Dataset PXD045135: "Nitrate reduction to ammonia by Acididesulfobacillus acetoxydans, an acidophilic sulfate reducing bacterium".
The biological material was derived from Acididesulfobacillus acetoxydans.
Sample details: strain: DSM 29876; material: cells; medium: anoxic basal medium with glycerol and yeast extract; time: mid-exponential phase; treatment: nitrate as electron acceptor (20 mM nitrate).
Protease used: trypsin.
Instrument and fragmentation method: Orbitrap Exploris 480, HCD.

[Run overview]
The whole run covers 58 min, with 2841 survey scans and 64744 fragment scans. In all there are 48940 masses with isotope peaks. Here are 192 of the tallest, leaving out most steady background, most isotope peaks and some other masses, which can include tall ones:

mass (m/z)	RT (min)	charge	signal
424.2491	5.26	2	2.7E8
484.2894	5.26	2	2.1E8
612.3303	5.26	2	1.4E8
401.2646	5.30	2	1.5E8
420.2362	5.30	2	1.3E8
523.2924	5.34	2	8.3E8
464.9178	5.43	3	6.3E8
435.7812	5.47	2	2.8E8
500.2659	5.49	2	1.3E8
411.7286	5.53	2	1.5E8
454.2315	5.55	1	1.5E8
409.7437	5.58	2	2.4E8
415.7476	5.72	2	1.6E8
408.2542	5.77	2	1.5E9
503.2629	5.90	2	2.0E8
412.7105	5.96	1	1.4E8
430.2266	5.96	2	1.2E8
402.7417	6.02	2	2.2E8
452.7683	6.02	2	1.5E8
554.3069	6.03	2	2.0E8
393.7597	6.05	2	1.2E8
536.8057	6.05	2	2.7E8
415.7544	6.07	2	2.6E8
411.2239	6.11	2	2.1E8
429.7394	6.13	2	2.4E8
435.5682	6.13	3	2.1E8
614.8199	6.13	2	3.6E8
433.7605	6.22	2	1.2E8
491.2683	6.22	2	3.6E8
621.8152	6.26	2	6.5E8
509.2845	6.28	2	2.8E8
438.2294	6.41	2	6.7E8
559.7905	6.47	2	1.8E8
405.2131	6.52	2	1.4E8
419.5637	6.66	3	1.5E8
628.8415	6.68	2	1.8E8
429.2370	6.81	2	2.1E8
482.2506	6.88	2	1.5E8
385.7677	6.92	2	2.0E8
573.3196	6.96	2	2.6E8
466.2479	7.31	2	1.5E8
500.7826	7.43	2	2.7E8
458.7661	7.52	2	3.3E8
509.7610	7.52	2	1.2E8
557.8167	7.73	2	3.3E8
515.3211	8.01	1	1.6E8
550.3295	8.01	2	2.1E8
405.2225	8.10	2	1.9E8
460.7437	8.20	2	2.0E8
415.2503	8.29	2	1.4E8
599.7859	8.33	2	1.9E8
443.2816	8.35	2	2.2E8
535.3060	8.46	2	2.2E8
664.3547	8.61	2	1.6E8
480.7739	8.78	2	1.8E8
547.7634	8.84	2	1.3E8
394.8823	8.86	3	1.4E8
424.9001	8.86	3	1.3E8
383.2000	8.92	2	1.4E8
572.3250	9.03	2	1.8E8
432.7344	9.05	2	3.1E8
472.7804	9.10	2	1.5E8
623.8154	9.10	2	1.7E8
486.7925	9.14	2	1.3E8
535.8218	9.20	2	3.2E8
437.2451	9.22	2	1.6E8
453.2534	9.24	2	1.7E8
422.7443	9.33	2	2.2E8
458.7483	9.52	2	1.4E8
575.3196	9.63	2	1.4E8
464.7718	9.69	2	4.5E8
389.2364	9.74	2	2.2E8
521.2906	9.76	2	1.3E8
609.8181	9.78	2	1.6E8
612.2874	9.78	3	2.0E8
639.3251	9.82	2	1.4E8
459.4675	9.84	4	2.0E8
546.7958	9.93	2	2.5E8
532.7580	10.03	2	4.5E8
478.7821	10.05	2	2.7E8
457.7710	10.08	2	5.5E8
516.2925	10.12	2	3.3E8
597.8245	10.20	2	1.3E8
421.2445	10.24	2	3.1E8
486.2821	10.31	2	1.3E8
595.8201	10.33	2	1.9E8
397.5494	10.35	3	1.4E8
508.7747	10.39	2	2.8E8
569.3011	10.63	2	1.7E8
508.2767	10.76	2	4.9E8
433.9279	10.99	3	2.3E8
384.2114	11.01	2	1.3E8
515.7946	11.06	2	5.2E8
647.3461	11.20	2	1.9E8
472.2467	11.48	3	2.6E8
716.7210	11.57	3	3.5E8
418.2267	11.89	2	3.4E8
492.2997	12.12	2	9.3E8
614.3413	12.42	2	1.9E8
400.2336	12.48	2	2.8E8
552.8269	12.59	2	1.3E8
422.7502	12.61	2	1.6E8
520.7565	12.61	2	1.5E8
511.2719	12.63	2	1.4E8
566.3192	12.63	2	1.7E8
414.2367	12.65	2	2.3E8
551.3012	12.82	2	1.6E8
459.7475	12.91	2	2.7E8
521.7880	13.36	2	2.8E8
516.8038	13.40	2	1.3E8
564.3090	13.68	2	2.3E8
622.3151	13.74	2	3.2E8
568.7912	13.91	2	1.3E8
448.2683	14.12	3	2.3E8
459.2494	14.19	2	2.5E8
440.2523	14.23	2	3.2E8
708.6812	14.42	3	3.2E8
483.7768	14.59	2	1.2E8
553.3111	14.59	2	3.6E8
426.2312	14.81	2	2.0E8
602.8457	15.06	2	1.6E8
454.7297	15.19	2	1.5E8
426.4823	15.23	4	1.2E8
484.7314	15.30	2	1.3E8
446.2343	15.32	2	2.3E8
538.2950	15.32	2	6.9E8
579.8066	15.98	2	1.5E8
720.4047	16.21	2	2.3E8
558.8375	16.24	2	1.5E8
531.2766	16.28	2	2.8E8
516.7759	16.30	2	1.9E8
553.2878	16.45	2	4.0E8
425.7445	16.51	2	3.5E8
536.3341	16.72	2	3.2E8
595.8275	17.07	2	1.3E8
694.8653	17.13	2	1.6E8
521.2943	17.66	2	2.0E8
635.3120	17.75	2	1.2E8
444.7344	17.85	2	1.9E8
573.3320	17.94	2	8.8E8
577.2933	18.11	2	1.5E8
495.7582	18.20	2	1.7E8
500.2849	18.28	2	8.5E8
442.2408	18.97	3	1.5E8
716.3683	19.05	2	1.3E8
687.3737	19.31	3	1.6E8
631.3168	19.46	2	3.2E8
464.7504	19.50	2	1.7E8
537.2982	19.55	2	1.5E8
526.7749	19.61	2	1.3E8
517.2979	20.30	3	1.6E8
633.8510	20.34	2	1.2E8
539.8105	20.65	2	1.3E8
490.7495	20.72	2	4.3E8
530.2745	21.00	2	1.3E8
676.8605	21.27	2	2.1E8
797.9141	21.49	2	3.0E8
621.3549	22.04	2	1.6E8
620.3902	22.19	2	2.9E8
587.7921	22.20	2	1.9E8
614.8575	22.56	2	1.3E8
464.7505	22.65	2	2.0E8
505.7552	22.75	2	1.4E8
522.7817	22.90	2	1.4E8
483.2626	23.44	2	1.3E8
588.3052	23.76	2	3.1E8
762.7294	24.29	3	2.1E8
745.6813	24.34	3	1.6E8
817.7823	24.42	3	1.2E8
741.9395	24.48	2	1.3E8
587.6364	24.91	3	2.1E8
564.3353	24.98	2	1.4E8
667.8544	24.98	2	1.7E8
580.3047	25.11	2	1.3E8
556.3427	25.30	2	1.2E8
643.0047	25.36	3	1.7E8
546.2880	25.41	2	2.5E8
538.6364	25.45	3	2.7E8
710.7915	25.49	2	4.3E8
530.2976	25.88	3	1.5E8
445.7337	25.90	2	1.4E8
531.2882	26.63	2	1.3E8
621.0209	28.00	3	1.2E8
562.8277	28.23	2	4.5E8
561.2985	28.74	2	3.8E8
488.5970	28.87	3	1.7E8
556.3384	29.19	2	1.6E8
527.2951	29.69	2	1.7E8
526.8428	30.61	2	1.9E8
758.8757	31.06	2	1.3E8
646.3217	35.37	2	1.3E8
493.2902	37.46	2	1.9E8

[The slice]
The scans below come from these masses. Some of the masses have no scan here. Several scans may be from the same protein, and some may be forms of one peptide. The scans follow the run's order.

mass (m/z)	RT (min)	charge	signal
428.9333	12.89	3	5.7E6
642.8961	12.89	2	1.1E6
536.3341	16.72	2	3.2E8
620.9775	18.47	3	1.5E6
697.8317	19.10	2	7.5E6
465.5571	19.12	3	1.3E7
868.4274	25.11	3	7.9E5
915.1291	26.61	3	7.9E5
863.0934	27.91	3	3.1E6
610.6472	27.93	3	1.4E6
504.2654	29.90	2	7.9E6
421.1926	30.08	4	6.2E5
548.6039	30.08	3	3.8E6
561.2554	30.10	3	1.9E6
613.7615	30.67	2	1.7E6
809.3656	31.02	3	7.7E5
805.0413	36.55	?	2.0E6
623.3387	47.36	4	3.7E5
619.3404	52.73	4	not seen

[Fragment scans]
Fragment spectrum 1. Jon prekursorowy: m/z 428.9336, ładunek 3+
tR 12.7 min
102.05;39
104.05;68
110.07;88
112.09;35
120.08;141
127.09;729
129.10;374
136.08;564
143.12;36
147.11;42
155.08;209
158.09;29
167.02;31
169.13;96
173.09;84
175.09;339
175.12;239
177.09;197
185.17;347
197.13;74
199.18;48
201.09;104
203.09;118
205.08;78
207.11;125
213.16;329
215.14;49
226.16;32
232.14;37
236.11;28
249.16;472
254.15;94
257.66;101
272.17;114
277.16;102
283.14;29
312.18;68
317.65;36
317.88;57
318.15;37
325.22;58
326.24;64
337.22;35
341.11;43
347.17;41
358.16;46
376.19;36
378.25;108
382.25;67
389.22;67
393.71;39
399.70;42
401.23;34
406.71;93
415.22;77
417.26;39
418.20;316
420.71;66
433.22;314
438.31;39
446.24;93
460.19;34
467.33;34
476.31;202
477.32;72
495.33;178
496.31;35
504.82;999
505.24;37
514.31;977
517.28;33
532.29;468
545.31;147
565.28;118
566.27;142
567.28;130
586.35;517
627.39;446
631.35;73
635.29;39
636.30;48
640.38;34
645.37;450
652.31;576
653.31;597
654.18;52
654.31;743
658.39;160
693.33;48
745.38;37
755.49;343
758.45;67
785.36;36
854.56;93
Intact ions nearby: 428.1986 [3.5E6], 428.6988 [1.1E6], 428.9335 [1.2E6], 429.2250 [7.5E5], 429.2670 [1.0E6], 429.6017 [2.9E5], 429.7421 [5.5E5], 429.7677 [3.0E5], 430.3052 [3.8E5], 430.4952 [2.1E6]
Fragment annotation:
y1 +R	175.12
y2 +G	232.14
y4 +GK	417.26
y5 +P	514.31
y5²⁺	257.66
y6 +L	627.39
y7 +K	755.49
y7²⁺	378.25
y8 +V	854.56
y9²⁺ +P	476.31
y9³⁺	317.88
y10²⁺ +G	504.82
y11²⁺ +Y	586.35
b2 +IY	277.16
b6	658.39
y1-NH3	158.09
y10-NH3²⁺	496.31
b6-H2O	640.38
a2	249.16
int(GPV)	254.15
int(PVK)	325.22
int(GPVK)	382.25
int(PVKL)	438.31
Imm-R-NH3	112.09
Imm-Y	136.08
Best candidate: IYGPVKLPGKGR
ID confidence: 0.99
Probable co-eluting peptide: VLIVGSGGR, 2+, precursor 429.27. Ions: b2 213.16, b3 326.24, y5 433.22, y6 532.29, y7 645.37, y8 758.45

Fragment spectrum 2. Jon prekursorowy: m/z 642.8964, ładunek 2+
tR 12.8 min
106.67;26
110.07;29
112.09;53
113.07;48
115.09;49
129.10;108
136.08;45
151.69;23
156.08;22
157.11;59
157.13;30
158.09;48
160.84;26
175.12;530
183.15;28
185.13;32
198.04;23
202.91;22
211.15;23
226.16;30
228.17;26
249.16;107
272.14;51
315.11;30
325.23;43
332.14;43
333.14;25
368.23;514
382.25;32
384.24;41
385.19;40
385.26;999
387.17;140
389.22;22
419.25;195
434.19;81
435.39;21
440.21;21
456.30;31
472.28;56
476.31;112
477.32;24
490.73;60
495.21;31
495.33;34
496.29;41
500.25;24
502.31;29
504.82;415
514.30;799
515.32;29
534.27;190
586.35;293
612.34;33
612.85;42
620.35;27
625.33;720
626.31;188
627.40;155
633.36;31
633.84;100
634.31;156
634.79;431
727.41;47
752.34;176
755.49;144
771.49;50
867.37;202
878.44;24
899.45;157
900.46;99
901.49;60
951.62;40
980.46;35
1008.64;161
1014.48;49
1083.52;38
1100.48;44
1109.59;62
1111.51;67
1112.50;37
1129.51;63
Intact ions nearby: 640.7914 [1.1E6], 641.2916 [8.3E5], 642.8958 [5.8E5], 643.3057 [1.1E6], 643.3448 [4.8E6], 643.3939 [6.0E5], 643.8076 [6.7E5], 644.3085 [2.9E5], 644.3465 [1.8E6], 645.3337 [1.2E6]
Same neutral mass as scan 1, in a different charge state and at about the same time. Recurring here: scan 1's y1, y6, y7, y9²⁺, y10²⁺ and y11²⁺.
Fragment annotation:
y1 +R	175.12
y6	627.40
y7 +K	755.49
y9 +PV	951.62
y9²⁺	476.31
y10 +G	1008.64
y10²⁺	504.82
y11²⁺ +Y	586.35
y1-H2O	157.11
y1-NH3	158.09
a2	249.16
int(PVK)	325.23
int(GPVK)	382.25
Imm-R-NH3	112.09
Imm-Y	136.08
Best candidate: IYGPVKLPGKGR
ID confidence: 0.98

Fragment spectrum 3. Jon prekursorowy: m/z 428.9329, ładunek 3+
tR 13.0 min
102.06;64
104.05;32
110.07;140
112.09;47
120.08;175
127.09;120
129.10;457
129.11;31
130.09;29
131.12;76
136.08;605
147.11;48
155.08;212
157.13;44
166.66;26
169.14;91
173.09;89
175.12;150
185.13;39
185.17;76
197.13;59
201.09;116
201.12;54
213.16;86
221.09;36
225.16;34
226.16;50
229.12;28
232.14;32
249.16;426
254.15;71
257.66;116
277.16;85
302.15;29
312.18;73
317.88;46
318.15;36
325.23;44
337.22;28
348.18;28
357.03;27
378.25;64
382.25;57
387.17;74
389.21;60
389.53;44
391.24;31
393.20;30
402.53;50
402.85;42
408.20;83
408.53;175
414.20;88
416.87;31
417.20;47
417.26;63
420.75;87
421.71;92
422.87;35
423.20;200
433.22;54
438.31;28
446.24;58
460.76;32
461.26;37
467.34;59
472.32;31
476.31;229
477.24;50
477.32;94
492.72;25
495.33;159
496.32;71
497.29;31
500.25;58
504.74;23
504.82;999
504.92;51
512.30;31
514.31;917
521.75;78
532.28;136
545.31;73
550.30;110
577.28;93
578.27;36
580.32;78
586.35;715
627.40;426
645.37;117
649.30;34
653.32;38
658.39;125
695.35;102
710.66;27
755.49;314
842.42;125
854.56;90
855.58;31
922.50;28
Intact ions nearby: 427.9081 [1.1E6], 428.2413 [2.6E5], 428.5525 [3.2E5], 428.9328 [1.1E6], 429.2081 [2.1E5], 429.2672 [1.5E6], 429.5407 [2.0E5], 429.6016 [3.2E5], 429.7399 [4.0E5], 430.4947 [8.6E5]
Same neutral mass as scan 2, in a different charge state and at about the same time. Recurring here: that scan's y1, y6, y7, y9²⁺, y10²⁺ and y11²⁺.
Fragment annotation:
y1 +R	175.12
y2 +G	232.14
y4 +GK	417.26
y5 +P	514.31
y5²⁺	257.66
y6 +L	627.40
y7 +K	755.49
y7²⁺	378.25
y8 +V	854.56
y9²⁺ +P	476.31
y9³⁺	317.88
y10²⁺ +G	504.82
y11²⁺ +Y	586.35
y11³⁺	391.24
b2 +IY	277.16
b6	658.39
y5-NH3	497.29
a2	249.16
int(GP-CO)	127.09
int(GP)	155.08
int(PV-CO)	169.14
int(PV)	197.13
int(YG)	221.09
int(GPV)	254.15
int(YGP)	318.15
int(PVK)	325.23
int(GPVK)	382.25
Imm-R-NH3	112.09
Imm-R	129.11
Imm-Y	136.08
Best candidate: IYGPVKLPGKGR
ID confidence: 0.99

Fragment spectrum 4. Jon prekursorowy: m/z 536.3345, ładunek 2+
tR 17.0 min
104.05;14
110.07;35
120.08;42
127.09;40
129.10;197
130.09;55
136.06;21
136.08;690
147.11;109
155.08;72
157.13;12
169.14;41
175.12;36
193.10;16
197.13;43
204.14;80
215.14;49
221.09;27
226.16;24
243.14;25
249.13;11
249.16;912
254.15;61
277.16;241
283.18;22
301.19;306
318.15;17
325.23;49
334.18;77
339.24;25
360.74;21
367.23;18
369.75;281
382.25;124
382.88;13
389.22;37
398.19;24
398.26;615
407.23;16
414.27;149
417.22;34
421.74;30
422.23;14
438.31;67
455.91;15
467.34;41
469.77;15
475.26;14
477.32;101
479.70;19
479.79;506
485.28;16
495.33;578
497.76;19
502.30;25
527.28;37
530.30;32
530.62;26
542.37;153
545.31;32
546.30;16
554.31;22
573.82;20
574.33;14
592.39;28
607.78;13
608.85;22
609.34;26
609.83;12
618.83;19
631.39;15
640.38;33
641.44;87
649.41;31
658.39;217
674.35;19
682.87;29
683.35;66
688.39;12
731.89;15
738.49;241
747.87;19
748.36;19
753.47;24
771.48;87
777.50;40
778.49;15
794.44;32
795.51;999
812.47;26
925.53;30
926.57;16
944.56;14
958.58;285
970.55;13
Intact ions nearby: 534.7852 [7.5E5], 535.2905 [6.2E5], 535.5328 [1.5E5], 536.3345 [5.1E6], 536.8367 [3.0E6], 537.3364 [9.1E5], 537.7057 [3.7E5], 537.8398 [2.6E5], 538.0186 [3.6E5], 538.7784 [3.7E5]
Compared with scan 3, the neutral mass is about 213.12 Da lighter. Recurring here: scan 3's b2 and b6. Shifted by that mass: scan 3's y4 to 204.14 (y2 here), y5 to 301.19 (y3 here), y6 to 414.27 (y4 here), y7 to 542.37 (y5 here), y8 to 641.44 (y6 here).
Fragment annotation:
y1 +K	147.11
y2 +G	204.14
y3 +P	301.19
y4 +L	414.27
y5 +K	542.37
y6 +V	641.44
y7 +P	738.49
y7²⁺	369.75
y8 +G	795.51
y8²⁺	398.26
y9 +Y	958.58
y9²⁺	479.79
b2 +IY	277.16
b3 +G	334.18
b5 +PV	530.30
b6 +K	658.39
b7 +L	771.48
y1-H2O	129.10
y1-NH3	130.09
y3-H2O	283.18
y8-NH3	778.49
b6-H2O	640.38
b7-H2O	753.47
a2	249.16
a5	502.30
int(GP-CO)	127.09
int(GP)	155.08
int(PV-CO)	169.14
int(YG-CO)	193.10
int(PV)	197.13
int(YG)	221.09
int(GPV)	254.15
int(PVK)	325.23
int(KLP)	339.24
int(GPVK)	382.25
int(YGPV)	417.22
int(PVKL)	438.31
int(PVKLPG)	592.39
Imm-Y	136.08
Best candidate: IYGPVKLPGK
ID confidence: 0.99

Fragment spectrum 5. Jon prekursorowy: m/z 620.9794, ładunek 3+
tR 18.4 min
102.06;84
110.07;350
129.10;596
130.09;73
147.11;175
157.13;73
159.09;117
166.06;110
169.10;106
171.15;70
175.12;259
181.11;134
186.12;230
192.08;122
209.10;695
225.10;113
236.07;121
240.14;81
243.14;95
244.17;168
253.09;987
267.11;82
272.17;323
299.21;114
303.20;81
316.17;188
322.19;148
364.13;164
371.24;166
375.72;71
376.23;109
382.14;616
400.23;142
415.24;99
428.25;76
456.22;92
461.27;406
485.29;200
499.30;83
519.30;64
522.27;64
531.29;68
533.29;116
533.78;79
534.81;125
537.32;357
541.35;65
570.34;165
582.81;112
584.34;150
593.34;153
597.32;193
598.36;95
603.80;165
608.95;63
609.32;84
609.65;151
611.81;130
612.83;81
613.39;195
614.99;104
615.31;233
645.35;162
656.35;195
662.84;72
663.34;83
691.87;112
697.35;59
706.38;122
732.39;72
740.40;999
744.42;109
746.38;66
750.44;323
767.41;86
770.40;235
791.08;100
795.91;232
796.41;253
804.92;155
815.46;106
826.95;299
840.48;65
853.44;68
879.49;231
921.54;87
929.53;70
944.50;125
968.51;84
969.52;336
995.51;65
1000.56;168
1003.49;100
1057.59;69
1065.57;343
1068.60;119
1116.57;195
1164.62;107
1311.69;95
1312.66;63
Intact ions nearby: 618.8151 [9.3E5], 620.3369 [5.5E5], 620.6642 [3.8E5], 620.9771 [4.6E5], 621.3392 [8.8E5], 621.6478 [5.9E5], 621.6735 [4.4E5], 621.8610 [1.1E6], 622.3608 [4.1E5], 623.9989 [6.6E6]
Fragment annotation:
y1 +R	175.12
y3 +PV	371.24
y3²⁺	186.12
y4 +N	485.29
y5 +K	613.39
y6 +H	750.44
y6²⁺	375.72
y7 +E	879.49
y8 +W	1065.57
y8²⁺	533.29
y9 +V	1164.62
y9²⁺	582.81
y10 +F	1311.69
y10²⁺	656.35
y11²⁺ +A	691.87
y12²⁺ +P	740.40
y13²⁺ +E	804.92
b2 +DH	253.09
b3 +E	382.14
y13-H2O²⁺	795.91
y13-NH3²⁺	796.41
b3-H2O	364.13
a2	225.10
precursor-H2O³⁺	614.99
precursor-NH3³⁺	615.31
int(PA)	169.10
int(HE)	267.11
int(PAF)	316.17
int(PAFV)	415.24
Imm-E	102.06
Imm-H	110.07
Imm-W	159.09
Best candidate: DHEPAFVWEHKNPVR
ID confidence: 0.99
Probable co-eluting peptide: GKIEAVGGKVEVG, 2+, precursor 621.86. Ions: b3 299.21, b4 428.25, b6 598.36, y9 815.46, y10 944.50, y11 1057.59

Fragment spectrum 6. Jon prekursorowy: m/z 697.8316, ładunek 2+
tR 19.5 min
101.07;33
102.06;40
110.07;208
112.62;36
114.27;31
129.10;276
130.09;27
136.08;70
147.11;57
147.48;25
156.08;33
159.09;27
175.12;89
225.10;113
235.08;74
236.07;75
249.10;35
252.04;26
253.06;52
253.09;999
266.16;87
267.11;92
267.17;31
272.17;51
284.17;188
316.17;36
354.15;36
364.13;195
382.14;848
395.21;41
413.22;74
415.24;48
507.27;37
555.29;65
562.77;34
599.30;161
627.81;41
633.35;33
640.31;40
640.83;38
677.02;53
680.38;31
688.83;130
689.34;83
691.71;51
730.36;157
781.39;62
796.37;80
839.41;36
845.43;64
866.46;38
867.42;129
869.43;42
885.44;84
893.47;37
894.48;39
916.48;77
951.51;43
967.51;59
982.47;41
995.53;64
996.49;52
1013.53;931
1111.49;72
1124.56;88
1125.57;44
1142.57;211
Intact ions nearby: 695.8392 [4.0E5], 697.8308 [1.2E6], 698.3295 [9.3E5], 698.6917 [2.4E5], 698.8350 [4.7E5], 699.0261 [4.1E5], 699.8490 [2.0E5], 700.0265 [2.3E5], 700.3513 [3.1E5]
Compared with scan 5, the neutral mass is about 466.27 Da lighter. Recurring here: scan 5's b2 and b3. Shifted by that mass: that scan's y5 to 147.11 (y1 here), y6 to 284.17 (y2 here), y7 to 413.22 (y3 here), y8 to 599.30 (y4 here), y10 to 845.43 (y6 here).
Fragment annotation:
y1 +K	147.11
y2 +H	284.17
y3 +E	413.22
y4 +W	599.30
y6 +FV	845.43
y7 +A	916.48
y8 +P	1013.53
y8²⁺	507.27
y9 +E	1142.57
b2 +DH	253.09
b3 +E	382.14
b7	796.37
b9 +WE	1111.49
y1-H2O	129.10
y1-NH3	130.09
y2-H2O	266.16
y3-H2O	395.21
y8-H2O	995.53
y8-NH3	996.49
y9-H2O	1124.56
y9-H2O²⁺	562.77
b2-H2O	235.08
b3-H2O	364.13
a2	225.10
a3	354.15
precursor-H2O²⁺	688.83
int(HE-H2O)	249.10
int(HE)	267.11
int(PAFV)	415.24
int(PAFVWE)	730.36
Imm-E	102.06
Imm-H	110.07
Imm-W	159.09
Best candidate: DHEPAFVWEHK
ID confidence: 0.99

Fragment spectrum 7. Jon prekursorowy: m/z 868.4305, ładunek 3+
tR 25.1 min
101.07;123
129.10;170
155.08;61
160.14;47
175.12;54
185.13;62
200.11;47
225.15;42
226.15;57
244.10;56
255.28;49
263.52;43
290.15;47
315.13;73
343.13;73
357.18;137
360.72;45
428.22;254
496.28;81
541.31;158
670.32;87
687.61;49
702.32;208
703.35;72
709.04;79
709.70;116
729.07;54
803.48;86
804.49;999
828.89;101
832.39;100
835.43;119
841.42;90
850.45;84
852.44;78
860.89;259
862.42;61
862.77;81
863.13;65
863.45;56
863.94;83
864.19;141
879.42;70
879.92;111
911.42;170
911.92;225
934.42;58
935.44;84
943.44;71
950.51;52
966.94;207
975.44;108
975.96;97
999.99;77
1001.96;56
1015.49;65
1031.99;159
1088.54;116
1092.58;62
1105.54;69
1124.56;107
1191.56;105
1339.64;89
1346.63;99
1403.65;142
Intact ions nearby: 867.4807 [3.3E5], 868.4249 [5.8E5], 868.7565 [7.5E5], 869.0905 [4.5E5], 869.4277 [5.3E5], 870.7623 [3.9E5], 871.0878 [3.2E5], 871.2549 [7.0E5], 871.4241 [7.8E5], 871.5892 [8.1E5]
Fragment annotation:
y9	1191.56
y11 +PD	1403.65
y11²⁺	702.32
y13²⁺ +PY	832.39
y14²⁺ +G	860.89
y15²⁺ +T	911.42
y16²⁺ +Q	975.44
y17²⁺ +L	1031.99
y18²⁺ +L	1088.54
b3 +LDQ	357.18
b4 +A	428.22
b5 +L	541.31
y1-H2O	129.10
y11-CH4SO	1339.64
y11-CH4SO²⁺	670.32
y14-CH4SO²⁺	828.89
y15-CH4SO²⁺	879.42
y16-NH3²⁺	966.94
y17-CH4SO²⁺	999.99
precursor-H2O³⁺	862.42
precursor-NH3³⁺	862.77
int(DQA)	315.13
Imm-Q	101.07
y15-CH4SO²⁺ 13C	879.92
y15²⁺ 13C	911.92
Best candidate: LDQALLQTGPYPDSYYQEM(+15.99)RAK
ID confidence: 0.90

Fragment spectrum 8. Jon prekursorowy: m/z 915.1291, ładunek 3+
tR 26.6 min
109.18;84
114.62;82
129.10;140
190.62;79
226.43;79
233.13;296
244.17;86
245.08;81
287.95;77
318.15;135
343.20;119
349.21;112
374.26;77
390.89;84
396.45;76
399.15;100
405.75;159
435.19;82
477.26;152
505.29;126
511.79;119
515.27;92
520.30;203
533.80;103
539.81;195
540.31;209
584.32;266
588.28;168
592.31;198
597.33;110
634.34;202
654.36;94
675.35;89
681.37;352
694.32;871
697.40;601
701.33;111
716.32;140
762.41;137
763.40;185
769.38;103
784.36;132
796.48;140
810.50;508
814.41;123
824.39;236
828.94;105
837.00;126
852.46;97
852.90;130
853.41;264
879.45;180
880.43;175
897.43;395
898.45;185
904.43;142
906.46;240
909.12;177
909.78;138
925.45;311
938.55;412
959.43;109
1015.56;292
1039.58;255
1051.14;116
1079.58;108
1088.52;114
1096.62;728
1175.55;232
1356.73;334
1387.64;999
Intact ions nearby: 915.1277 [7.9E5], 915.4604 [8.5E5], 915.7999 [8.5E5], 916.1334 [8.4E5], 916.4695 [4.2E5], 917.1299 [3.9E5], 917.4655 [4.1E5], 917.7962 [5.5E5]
Fragment annotation:
y3 +RAK	374.26
y4 +M	505.29
y5 +E	634.34
y6 +Q	762.41
y7 +Y	925.45
y8 +Y	1088.52
y9 +S	1175.55
y9²⁺	588.28
y11 +PD	1387.64
y11²⁺	694.32
y13²⁺ +PY	824.39
y14²⁺ +G	852.90
b5	584.32
b6 +L	697.40
b6²⁺	349.21
b7 +L	810.50
b7²⁺	405.75
b8 +Q	938.55
b9 +T	1039.58
b9²⁺	520.30
b10 +G	1096.62
b11²⁺ +P	597.33
b12 +Y	1356.73
y1-H2O	129.10
b9-NH3²⁺	511.79
b10-NH3	1079.58
b10-H2O²⁺	539.81
b10-NH3²⁺	540.31
precursor-H2O³⁺	909.12
int(GPY)	318.15
int(LQT)	343.20
Best candidate: RLDQALLQTGPYPDSYYQEMRAK
ID confidence: 0.99

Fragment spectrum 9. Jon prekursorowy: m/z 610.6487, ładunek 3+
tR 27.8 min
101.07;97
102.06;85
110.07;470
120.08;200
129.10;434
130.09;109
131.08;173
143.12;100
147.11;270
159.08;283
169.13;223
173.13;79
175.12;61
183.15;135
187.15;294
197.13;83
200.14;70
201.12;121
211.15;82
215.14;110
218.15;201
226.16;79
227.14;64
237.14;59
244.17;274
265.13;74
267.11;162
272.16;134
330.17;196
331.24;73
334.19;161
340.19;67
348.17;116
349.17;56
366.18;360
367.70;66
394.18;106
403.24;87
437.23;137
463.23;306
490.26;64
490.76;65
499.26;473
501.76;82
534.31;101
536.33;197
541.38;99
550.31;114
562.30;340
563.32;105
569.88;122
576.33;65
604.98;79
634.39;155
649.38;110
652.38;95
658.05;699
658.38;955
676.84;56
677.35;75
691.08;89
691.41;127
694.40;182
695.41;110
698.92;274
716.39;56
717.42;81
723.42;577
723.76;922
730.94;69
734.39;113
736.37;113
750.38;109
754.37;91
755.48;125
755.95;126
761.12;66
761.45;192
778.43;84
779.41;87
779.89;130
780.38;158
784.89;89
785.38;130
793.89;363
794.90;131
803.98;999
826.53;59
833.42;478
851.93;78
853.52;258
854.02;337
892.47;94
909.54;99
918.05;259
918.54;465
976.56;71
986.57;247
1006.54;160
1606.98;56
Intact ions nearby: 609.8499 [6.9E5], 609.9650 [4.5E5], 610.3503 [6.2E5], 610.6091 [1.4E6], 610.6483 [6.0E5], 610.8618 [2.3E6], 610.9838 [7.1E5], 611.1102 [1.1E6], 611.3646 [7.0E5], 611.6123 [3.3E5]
Fragment annotation:
y1 +K	147.11
y2 +P	244.17
y8²⁺	499.26
y12²⁺	736.37
b7	833.42
b11²⁺	676.84
b12²⁺ +F	750.38
b13²⁺ +S	793.89
y1-H2O	129.10
y1-NH3	130.09
y2-H2O	226.16
y2-NH3	227.14
y6-NH3²⁺	348.17
y8-H2O²⁺	490.26
y8-NH3²⁺	490.76
b13-H2O²⁺	784.89
b13-NH3²⁺	785.38
precursor-NH3³⁺	604.98
Imm-E	102.06
Imm-F	120.08
b11²⁺ 13C	677.35
Best candidate: SRDIVFDERSFFSPK
ID confidence: 0.90
Probable co-eluting peptide: TGIPVHEVPLEEALKREPLLAK, 4+, precursor 610.61. Ions: b2 159.08, y2 218.15, b3 272.16, y3 331.24, y5 541.38, b7 734.39, y7 826.53

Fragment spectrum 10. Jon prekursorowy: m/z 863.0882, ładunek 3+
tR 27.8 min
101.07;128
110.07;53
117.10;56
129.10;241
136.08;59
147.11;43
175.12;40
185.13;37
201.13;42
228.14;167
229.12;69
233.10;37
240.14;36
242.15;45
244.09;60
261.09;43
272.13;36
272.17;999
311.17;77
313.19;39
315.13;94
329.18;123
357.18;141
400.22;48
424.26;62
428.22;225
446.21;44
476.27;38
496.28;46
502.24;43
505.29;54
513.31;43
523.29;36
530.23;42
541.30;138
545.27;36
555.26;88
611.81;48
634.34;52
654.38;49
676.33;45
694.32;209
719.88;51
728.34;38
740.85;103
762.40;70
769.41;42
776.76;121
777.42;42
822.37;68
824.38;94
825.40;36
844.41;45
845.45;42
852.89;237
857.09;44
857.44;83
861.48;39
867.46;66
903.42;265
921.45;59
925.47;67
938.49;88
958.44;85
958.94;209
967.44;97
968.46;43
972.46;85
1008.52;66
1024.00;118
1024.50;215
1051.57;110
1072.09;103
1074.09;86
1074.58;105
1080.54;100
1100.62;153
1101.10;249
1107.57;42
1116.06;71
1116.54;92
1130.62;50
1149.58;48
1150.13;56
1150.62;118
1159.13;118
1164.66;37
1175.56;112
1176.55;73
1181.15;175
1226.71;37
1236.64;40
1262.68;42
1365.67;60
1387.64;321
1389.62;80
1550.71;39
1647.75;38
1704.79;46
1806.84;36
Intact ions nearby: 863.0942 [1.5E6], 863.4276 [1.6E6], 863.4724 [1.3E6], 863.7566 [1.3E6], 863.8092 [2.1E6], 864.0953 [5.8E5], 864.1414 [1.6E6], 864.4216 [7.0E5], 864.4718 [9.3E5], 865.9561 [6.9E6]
Compared with scan 7, the neutral mass is about 16.03 Da lighter. The peaks in common include that scan's b3, b4 and b5. Shifted by that mass, divided by the ion's charge: scan 7's y11 to 1387.64, y11²⁺ to 694.32, y13²⁺ to 824.38, y14²⁺ to 852.89, y15²⁺ to 903.42.
Fragment annotation:
y1 +K	147.11
y4 +MRA	505.29
y5 +E	634.34
y6 +Q	762.40
y7 +Y	925.47
y9 +SY	1175.56
y11 +PD	1387.64
y11²⁺	694.32
y12 +Y	1550.71
y13 +P	1647.75
y13²⁺	824.38
y14 +G	1704.79
y14²⁺	852.89
y15²⁺ +T	903.42
y16²⁺ +Q	967.44
y17²⁺ +L	1024.00
y18²⁺ +L	1080.54
y19²⁺ +A	1116.06
y21³⁺ +DQ	825.40
b2 +LD	229.12
b3 +Q	357.18
b4 +A	428.22
b5 +L	541.30
b6 +L	654.38
y1-H2O	129.10
y16-H2O²⁺	958.44
y16-NH3²⁺	958.94
b5-H2O	523.29
b20-H2O²⁺	1176.55
a2	201.13
a3	329.18
a4	400.22
a5	513.31
precursor-H2O³⁺	857.09
int(QAL)	313.19
int(DQA)	315.13
Imm-Q	101.07
Imm-Y	136.08
y17²⁺ 13C	1024.50
Best candidate: LDQALLQTGPYPDSYYQEMRAK
ID confidence: 0.99
Probable co-eluting peptide: RAGEMEAVQHLEEVYENKGEIR, 3+, precursor 863.10. Ions: y1 175.12, b8 844.41, y7 845.45, b9 972.46, y8 1008.52, y10 1236.64, y11 1365.67

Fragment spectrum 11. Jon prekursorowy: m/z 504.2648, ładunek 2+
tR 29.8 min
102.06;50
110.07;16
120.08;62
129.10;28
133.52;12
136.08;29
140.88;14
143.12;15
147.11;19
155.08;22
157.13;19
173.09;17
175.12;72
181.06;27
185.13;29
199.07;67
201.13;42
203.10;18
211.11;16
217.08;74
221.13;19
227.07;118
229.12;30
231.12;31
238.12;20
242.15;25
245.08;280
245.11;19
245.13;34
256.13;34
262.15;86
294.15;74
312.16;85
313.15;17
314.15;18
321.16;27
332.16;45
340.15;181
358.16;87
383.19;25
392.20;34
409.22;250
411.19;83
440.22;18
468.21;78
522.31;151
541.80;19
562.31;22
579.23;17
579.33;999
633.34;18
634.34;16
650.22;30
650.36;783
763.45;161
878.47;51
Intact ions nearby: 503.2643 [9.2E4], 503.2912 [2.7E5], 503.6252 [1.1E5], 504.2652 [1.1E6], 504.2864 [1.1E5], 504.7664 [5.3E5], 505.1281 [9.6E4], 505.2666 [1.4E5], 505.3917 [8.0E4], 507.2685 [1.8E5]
Fragment annotation:
y1 +R	175.12
y2 +S	262.15
y3 +F	409.22
y4 +L	522.31
y5 +G	579.33
y6 +A	650.36
y7 +L	763.45
y8 +D	878.47
b2 +ED	245.08
b3 +L	358.16
y2-NH3	245.13
y3-NH3	392.20
y5-NH3	562.31
y6-NH3	633.34
b2-H2O	227.07
b3-H2O	340.15
b4-H2O	411.19
b5-H2O	468.21
a1	102.06
a2	217.08
int(LA-CO)	157.13
int(LA)	185.13
int(DL-CO)	201.13
int(DL)	229.12
int(LAG)	242.15
Imm-F	120.08
Best candidate: EDLAGLFSR
ID confidence: 0.99

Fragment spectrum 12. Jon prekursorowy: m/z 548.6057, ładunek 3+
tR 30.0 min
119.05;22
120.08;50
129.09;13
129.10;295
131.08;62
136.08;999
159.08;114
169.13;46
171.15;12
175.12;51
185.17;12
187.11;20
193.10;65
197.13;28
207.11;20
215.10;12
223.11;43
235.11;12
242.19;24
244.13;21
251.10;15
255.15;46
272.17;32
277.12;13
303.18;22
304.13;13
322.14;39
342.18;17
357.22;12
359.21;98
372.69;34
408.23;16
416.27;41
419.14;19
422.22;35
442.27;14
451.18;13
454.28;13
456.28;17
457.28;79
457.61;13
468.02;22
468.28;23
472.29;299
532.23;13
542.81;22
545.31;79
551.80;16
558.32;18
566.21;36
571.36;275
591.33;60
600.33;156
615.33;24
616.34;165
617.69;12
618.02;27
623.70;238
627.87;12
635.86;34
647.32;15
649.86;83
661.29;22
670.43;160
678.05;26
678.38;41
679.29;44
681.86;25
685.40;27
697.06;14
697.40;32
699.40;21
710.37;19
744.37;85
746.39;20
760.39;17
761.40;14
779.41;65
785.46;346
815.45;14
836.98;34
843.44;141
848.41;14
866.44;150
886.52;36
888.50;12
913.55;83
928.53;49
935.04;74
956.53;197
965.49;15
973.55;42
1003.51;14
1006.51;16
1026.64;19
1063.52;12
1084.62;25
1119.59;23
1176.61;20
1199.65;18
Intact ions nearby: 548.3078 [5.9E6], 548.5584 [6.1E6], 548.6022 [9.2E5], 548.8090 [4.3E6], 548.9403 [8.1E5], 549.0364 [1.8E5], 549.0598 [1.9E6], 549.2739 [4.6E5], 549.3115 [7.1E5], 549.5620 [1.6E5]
Fragment annotation:
y1 +R	175.12
y2 +Q	303.18
y3 +I	416.27
y4 +E	545.31
y5 +A	616.34
y6 +Y	779.41
y7 +S	866.44
b2 +FS	235.11
b4 +DT	451.18
b5 +D	566.21
b6 +L	679.29
y6-H2O	761.40
y10-NH3	1176.61
b6-H2O	661.29
a2	207.11
a3	322.14
int(SDTD)	419.14
Imm-F	120.08
Imm-Y	136.08
Best candidate: FSDTDLVSYAEIQR
ID confidence: 0.99
Probable co-eluting peptide: TGYPVFRDEVLKDVVLSPR, 4+, precursor 548.31. Ions: b2 159.08, y2 272.17, y3 359.21, y4 472.29, y5 571.36, y6 670.43, y7 785.46, y8 913.55, y9 1026.64

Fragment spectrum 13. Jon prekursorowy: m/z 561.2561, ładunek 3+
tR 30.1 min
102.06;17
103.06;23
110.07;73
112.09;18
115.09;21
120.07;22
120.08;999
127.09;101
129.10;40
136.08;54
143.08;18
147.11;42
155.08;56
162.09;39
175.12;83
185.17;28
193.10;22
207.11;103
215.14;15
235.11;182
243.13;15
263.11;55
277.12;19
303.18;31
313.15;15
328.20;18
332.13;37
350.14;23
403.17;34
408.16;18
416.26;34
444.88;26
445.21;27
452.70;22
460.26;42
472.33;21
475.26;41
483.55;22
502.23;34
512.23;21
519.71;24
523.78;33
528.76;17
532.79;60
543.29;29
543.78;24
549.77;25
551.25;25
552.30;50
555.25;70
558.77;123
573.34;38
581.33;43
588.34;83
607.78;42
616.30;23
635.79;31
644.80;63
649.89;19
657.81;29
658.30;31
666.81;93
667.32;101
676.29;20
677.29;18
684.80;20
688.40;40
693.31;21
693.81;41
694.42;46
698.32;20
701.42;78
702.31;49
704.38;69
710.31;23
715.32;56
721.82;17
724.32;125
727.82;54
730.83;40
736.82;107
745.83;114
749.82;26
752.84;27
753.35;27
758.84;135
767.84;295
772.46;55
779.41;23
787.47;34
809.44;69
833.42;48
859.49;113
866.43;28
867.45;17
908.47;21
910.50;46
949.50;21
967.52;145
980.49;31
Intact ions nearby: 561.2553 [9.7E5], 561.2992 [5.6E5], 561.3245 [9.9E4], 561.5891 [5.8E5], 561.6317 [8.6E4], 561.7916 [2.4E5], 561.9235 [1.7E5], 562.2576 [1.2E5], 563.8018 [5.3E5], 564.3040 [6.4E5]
Against scan 12, the neutral mass is about 37.95 Da heavier. Shared peaks include scan 12's b2, y1, y2 and y3.
Fragment annotation:
y1 +R	175.12
y2 +Q	303.18
y3 +I	416.26
y7²⁺	452.70
y8²⁺ +V	502.23
y9²⁺ +L	558.77
y10²⁺ +D	616.30
y11²⁺ +T	666.81
y11³⁺	444.88
y12²⁺ +D	724.32
y13²⁺ +S	767.84
y13³⁺	512.23
b2 +FS	235.11
b3 +D	350.14
y9-H2O²⁺	549.77
y10-NH3²⁺	607.78
y11-H2O²⁺	657.81
y11-NH3²⁺	658.30
y12-H2O²⁺	715.32
y13-H2O²⁺	758.84
b3-H2O	332.13
a2	207.11
precursor-H2O³⁺	555.25
Imm-R-NH3	112.09
Imm-F	120.08
Imm-Y	136.08
y11²⁺ 13C	667.32
Best candidate: FSDTDLVSYAEIQR with a potassium ion in place of a proton (+37.956 Da); the site is not settled
ID confidence: 0.90

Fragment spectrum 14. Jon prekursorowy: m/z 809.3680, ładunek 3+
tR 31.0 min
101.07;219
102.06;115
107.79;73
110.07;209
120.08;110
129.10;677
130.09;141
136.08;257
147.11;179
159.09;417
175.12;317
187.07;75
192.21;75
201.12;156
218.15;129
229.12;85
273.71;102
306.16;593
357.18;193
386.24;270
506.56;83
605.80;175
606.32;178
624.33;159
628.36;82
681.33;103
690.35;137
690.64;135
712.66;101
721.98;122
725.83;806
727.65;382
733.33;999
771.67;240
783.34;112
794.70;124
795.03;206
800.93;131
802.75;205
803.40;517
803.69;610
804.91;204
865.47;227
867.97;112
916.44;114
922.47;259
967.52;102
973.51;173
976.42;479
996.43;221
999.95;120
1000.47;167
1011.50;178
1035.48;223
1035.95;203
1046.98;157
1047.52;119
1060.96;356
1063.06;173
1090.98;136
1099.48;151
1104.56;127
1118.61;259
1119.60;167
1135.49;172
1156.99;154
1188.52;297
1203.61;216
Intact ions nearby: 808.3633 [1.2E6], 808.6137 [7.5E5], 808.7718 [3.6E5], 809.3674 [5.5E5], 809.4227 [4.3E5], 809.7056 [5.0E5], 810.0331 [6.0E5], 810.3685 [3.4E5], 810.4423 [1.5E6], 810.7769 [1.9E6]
Fragment annotation:
y1 +R	175.12
y2 +M	306.16
y7	976.42
y16²⁺	999.95
y17²⁺ +A	1035.48
y17³⁺	690.64
y18²⁺ +Q	1099.48
y18³⁺	733.33
y19²⁺ +D	1156.99
y19³⁺	771.67
b2 +LD	229.12
b3 +Q	357.18
y18-NH3²⁺	1090.98
b8-H2O	865.47
a2	201.12
precursor-NH3³⁺	803.69
Imm-Q	101.07
Imm-E	102.06
Imm-Y	136.08
Best candidate: LDQALLQTGPYPDSYYQEMR with a potassium ion in place of a proton (+37.956 Da) (unlocalised)
ID confidence: 0.25
Could also be: none of these (0.75)

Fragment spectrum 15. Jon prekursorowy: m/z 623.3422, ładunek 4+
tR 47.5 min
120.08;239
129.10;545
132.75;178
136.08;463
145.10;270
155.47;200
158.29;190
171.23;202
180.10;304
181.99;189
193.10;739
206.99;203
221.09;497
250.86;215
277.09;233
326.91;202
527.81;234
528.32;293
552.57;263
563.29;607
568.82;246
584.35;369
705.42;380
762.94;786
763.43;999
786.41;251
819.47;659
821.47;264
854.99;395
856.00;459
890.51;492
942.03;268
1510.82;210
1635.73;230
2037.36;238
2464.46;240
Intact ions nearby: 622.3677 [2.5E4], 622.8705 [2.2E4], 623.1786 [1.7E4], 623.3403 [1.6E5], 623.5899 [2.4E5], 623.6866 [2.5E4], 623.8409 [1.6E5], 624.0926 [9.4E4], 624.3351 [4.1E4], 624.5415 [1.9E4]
Fragment annotation:
y4	563.29
y8²⁺	527.81
y9²⁺ +L	584.35
y11²⁺ +EL	705.42
y12²⁺ +D	762.94
y13²⁺ +L	819.47
y14²⁺ +A	854.99
y15²⁺ +A	890.51
b2 +GY	221.09
a2	193.10
int(M(+15.99)E)	277.09
Imm-Y	136.08
Best candidate: GYLM(+15.99)ETAALDELLHLLKPQYR
ID confidence: 0.90

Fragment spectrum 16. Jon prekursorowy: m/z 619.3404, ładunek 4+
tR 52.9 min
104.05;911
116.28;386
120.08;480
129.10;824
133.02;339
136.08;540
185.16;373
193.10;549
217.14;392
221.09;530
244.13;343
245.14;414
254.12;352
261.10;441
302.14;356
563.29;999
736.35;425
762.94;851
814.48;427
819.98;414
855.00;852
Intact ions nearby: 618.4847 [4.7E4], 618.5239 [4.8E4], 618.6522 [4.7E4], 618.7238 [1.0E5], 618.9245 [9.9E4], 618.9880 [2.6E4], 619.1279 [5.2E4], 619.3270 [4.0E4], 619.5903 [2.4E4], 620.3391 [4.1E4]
Against scan 15, this peptide measures about 16.01 Da lighter. Shared peaks include that scan's b2, y4, y12²⁺ and y14²⁺.
Fragment annotation:
y4	563.29
y12²⁺	762.94
y14²⁺ +AL	855.00
b2 +GY	221.09
a2	193.10
int(TAA)	244.13
Imm-M	104.05
Imm-Y	136.08
Best candidate: GYLMETAALDELLHLLKPQYR
ID confidence: 0.60
Could also be: none of these (0.40)

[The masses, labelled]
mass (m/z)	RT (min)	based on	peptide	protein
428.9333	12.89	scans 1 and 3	IYGPVKLPGKGR	Sulphite reductase, subunit A (A0A8S0WIA2)
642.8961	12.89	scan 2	IYGPVKLPGKGR	Sulphite reductase, subunit A (A0A8S0WIA2)
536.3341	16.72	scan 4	IYGPVKLPGK	Sulphite reductase, subunit A (A0A8S0WIA2)
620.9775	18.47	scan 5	DHEPAFVWEHKNPVR	Sulphite reductase, subunit A (A0A8S0WIA2)
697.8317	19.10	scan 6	DHEPAFVWEHK	Sulphite reductase, subunit A (A0A8S0WIA2)
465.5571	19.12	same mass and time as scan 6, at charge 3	DHEPAFVWEHK	Sulphite reductase, subunit A (A0A8S0WIA2)
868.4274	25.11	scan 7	LDQALLQTGPYPDSYYQEM(+15.99)RAK	Sulphite reductase, subunit A (A0A8S0WIA2)
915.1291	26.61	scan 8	RLDQALLQTGPYPDSYYQEMRAK	Sulphite reductase, subunit A (A0A8S0WIA2)
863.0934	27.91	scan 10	LDQALLQTGPYPDSYYQEMRAK	Sulphite reductase, subunit A (A0A8S0WIA2)
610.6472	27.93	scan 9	SRDIVFDERSFFSPK	Sulphite reductase, subunit A (A0A8S0WIA2)
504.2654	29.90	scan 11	EDLAGLFSR	Sulphite reductase, subunit A (A0A8S0WIA2)
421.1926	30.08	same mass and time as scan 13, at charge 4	FSDTDLVSYAEIQR with a potassium ion in place of a proton (+37.956 Da) (unlocalised)	Sulphite reductase, subunit A (A0A8S0WIA2)
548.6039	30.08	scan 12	FSDTDLVSYAEIQR	Sulphite reductase, subunit A (A0A8S0WIA2)
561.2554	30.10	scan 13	FSDTDLVSYAEIQR plus a potassium ion in place of a proton (+37.956 Da), site not determined	Sulphite reductase, subunit A (A0A8S0WIA2)
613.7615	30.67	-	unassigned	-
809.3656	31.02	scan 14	LDQALLQTGPYPDSYYQEMR with a potassium ion in place of a proton (+37.956 Da); the site is not settled (only a guess)	Sulphite reductase, subunit A (A0A8S0WIA2), if the peptide is right
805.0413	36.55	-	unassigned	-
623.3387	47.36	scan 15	GYLM(+15.99)ETAALDELLHLLKPQYR	Sulphite reductase, subunit A (A0A8S0WIA2)
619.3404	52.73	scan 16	GYLMETAALDELLHLLKPQYR (uncertain)	Sulphite reductase, subunit A (A0A8S0WIA2), if the peptide is right

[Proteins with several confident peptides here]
- Scans 1, 2, 3, 4, 5, 6, 7, 8, 9, 10, 11, 12, 13 and 15: 10 peptides of Sulphite reductase, subunit A (DEACI_4025, A0A8S0WIA2). These scans cover residues 2-63, 105-127, 172-180 and 186-200 of its 443 residues. Scans 14 and 16 may belong here too.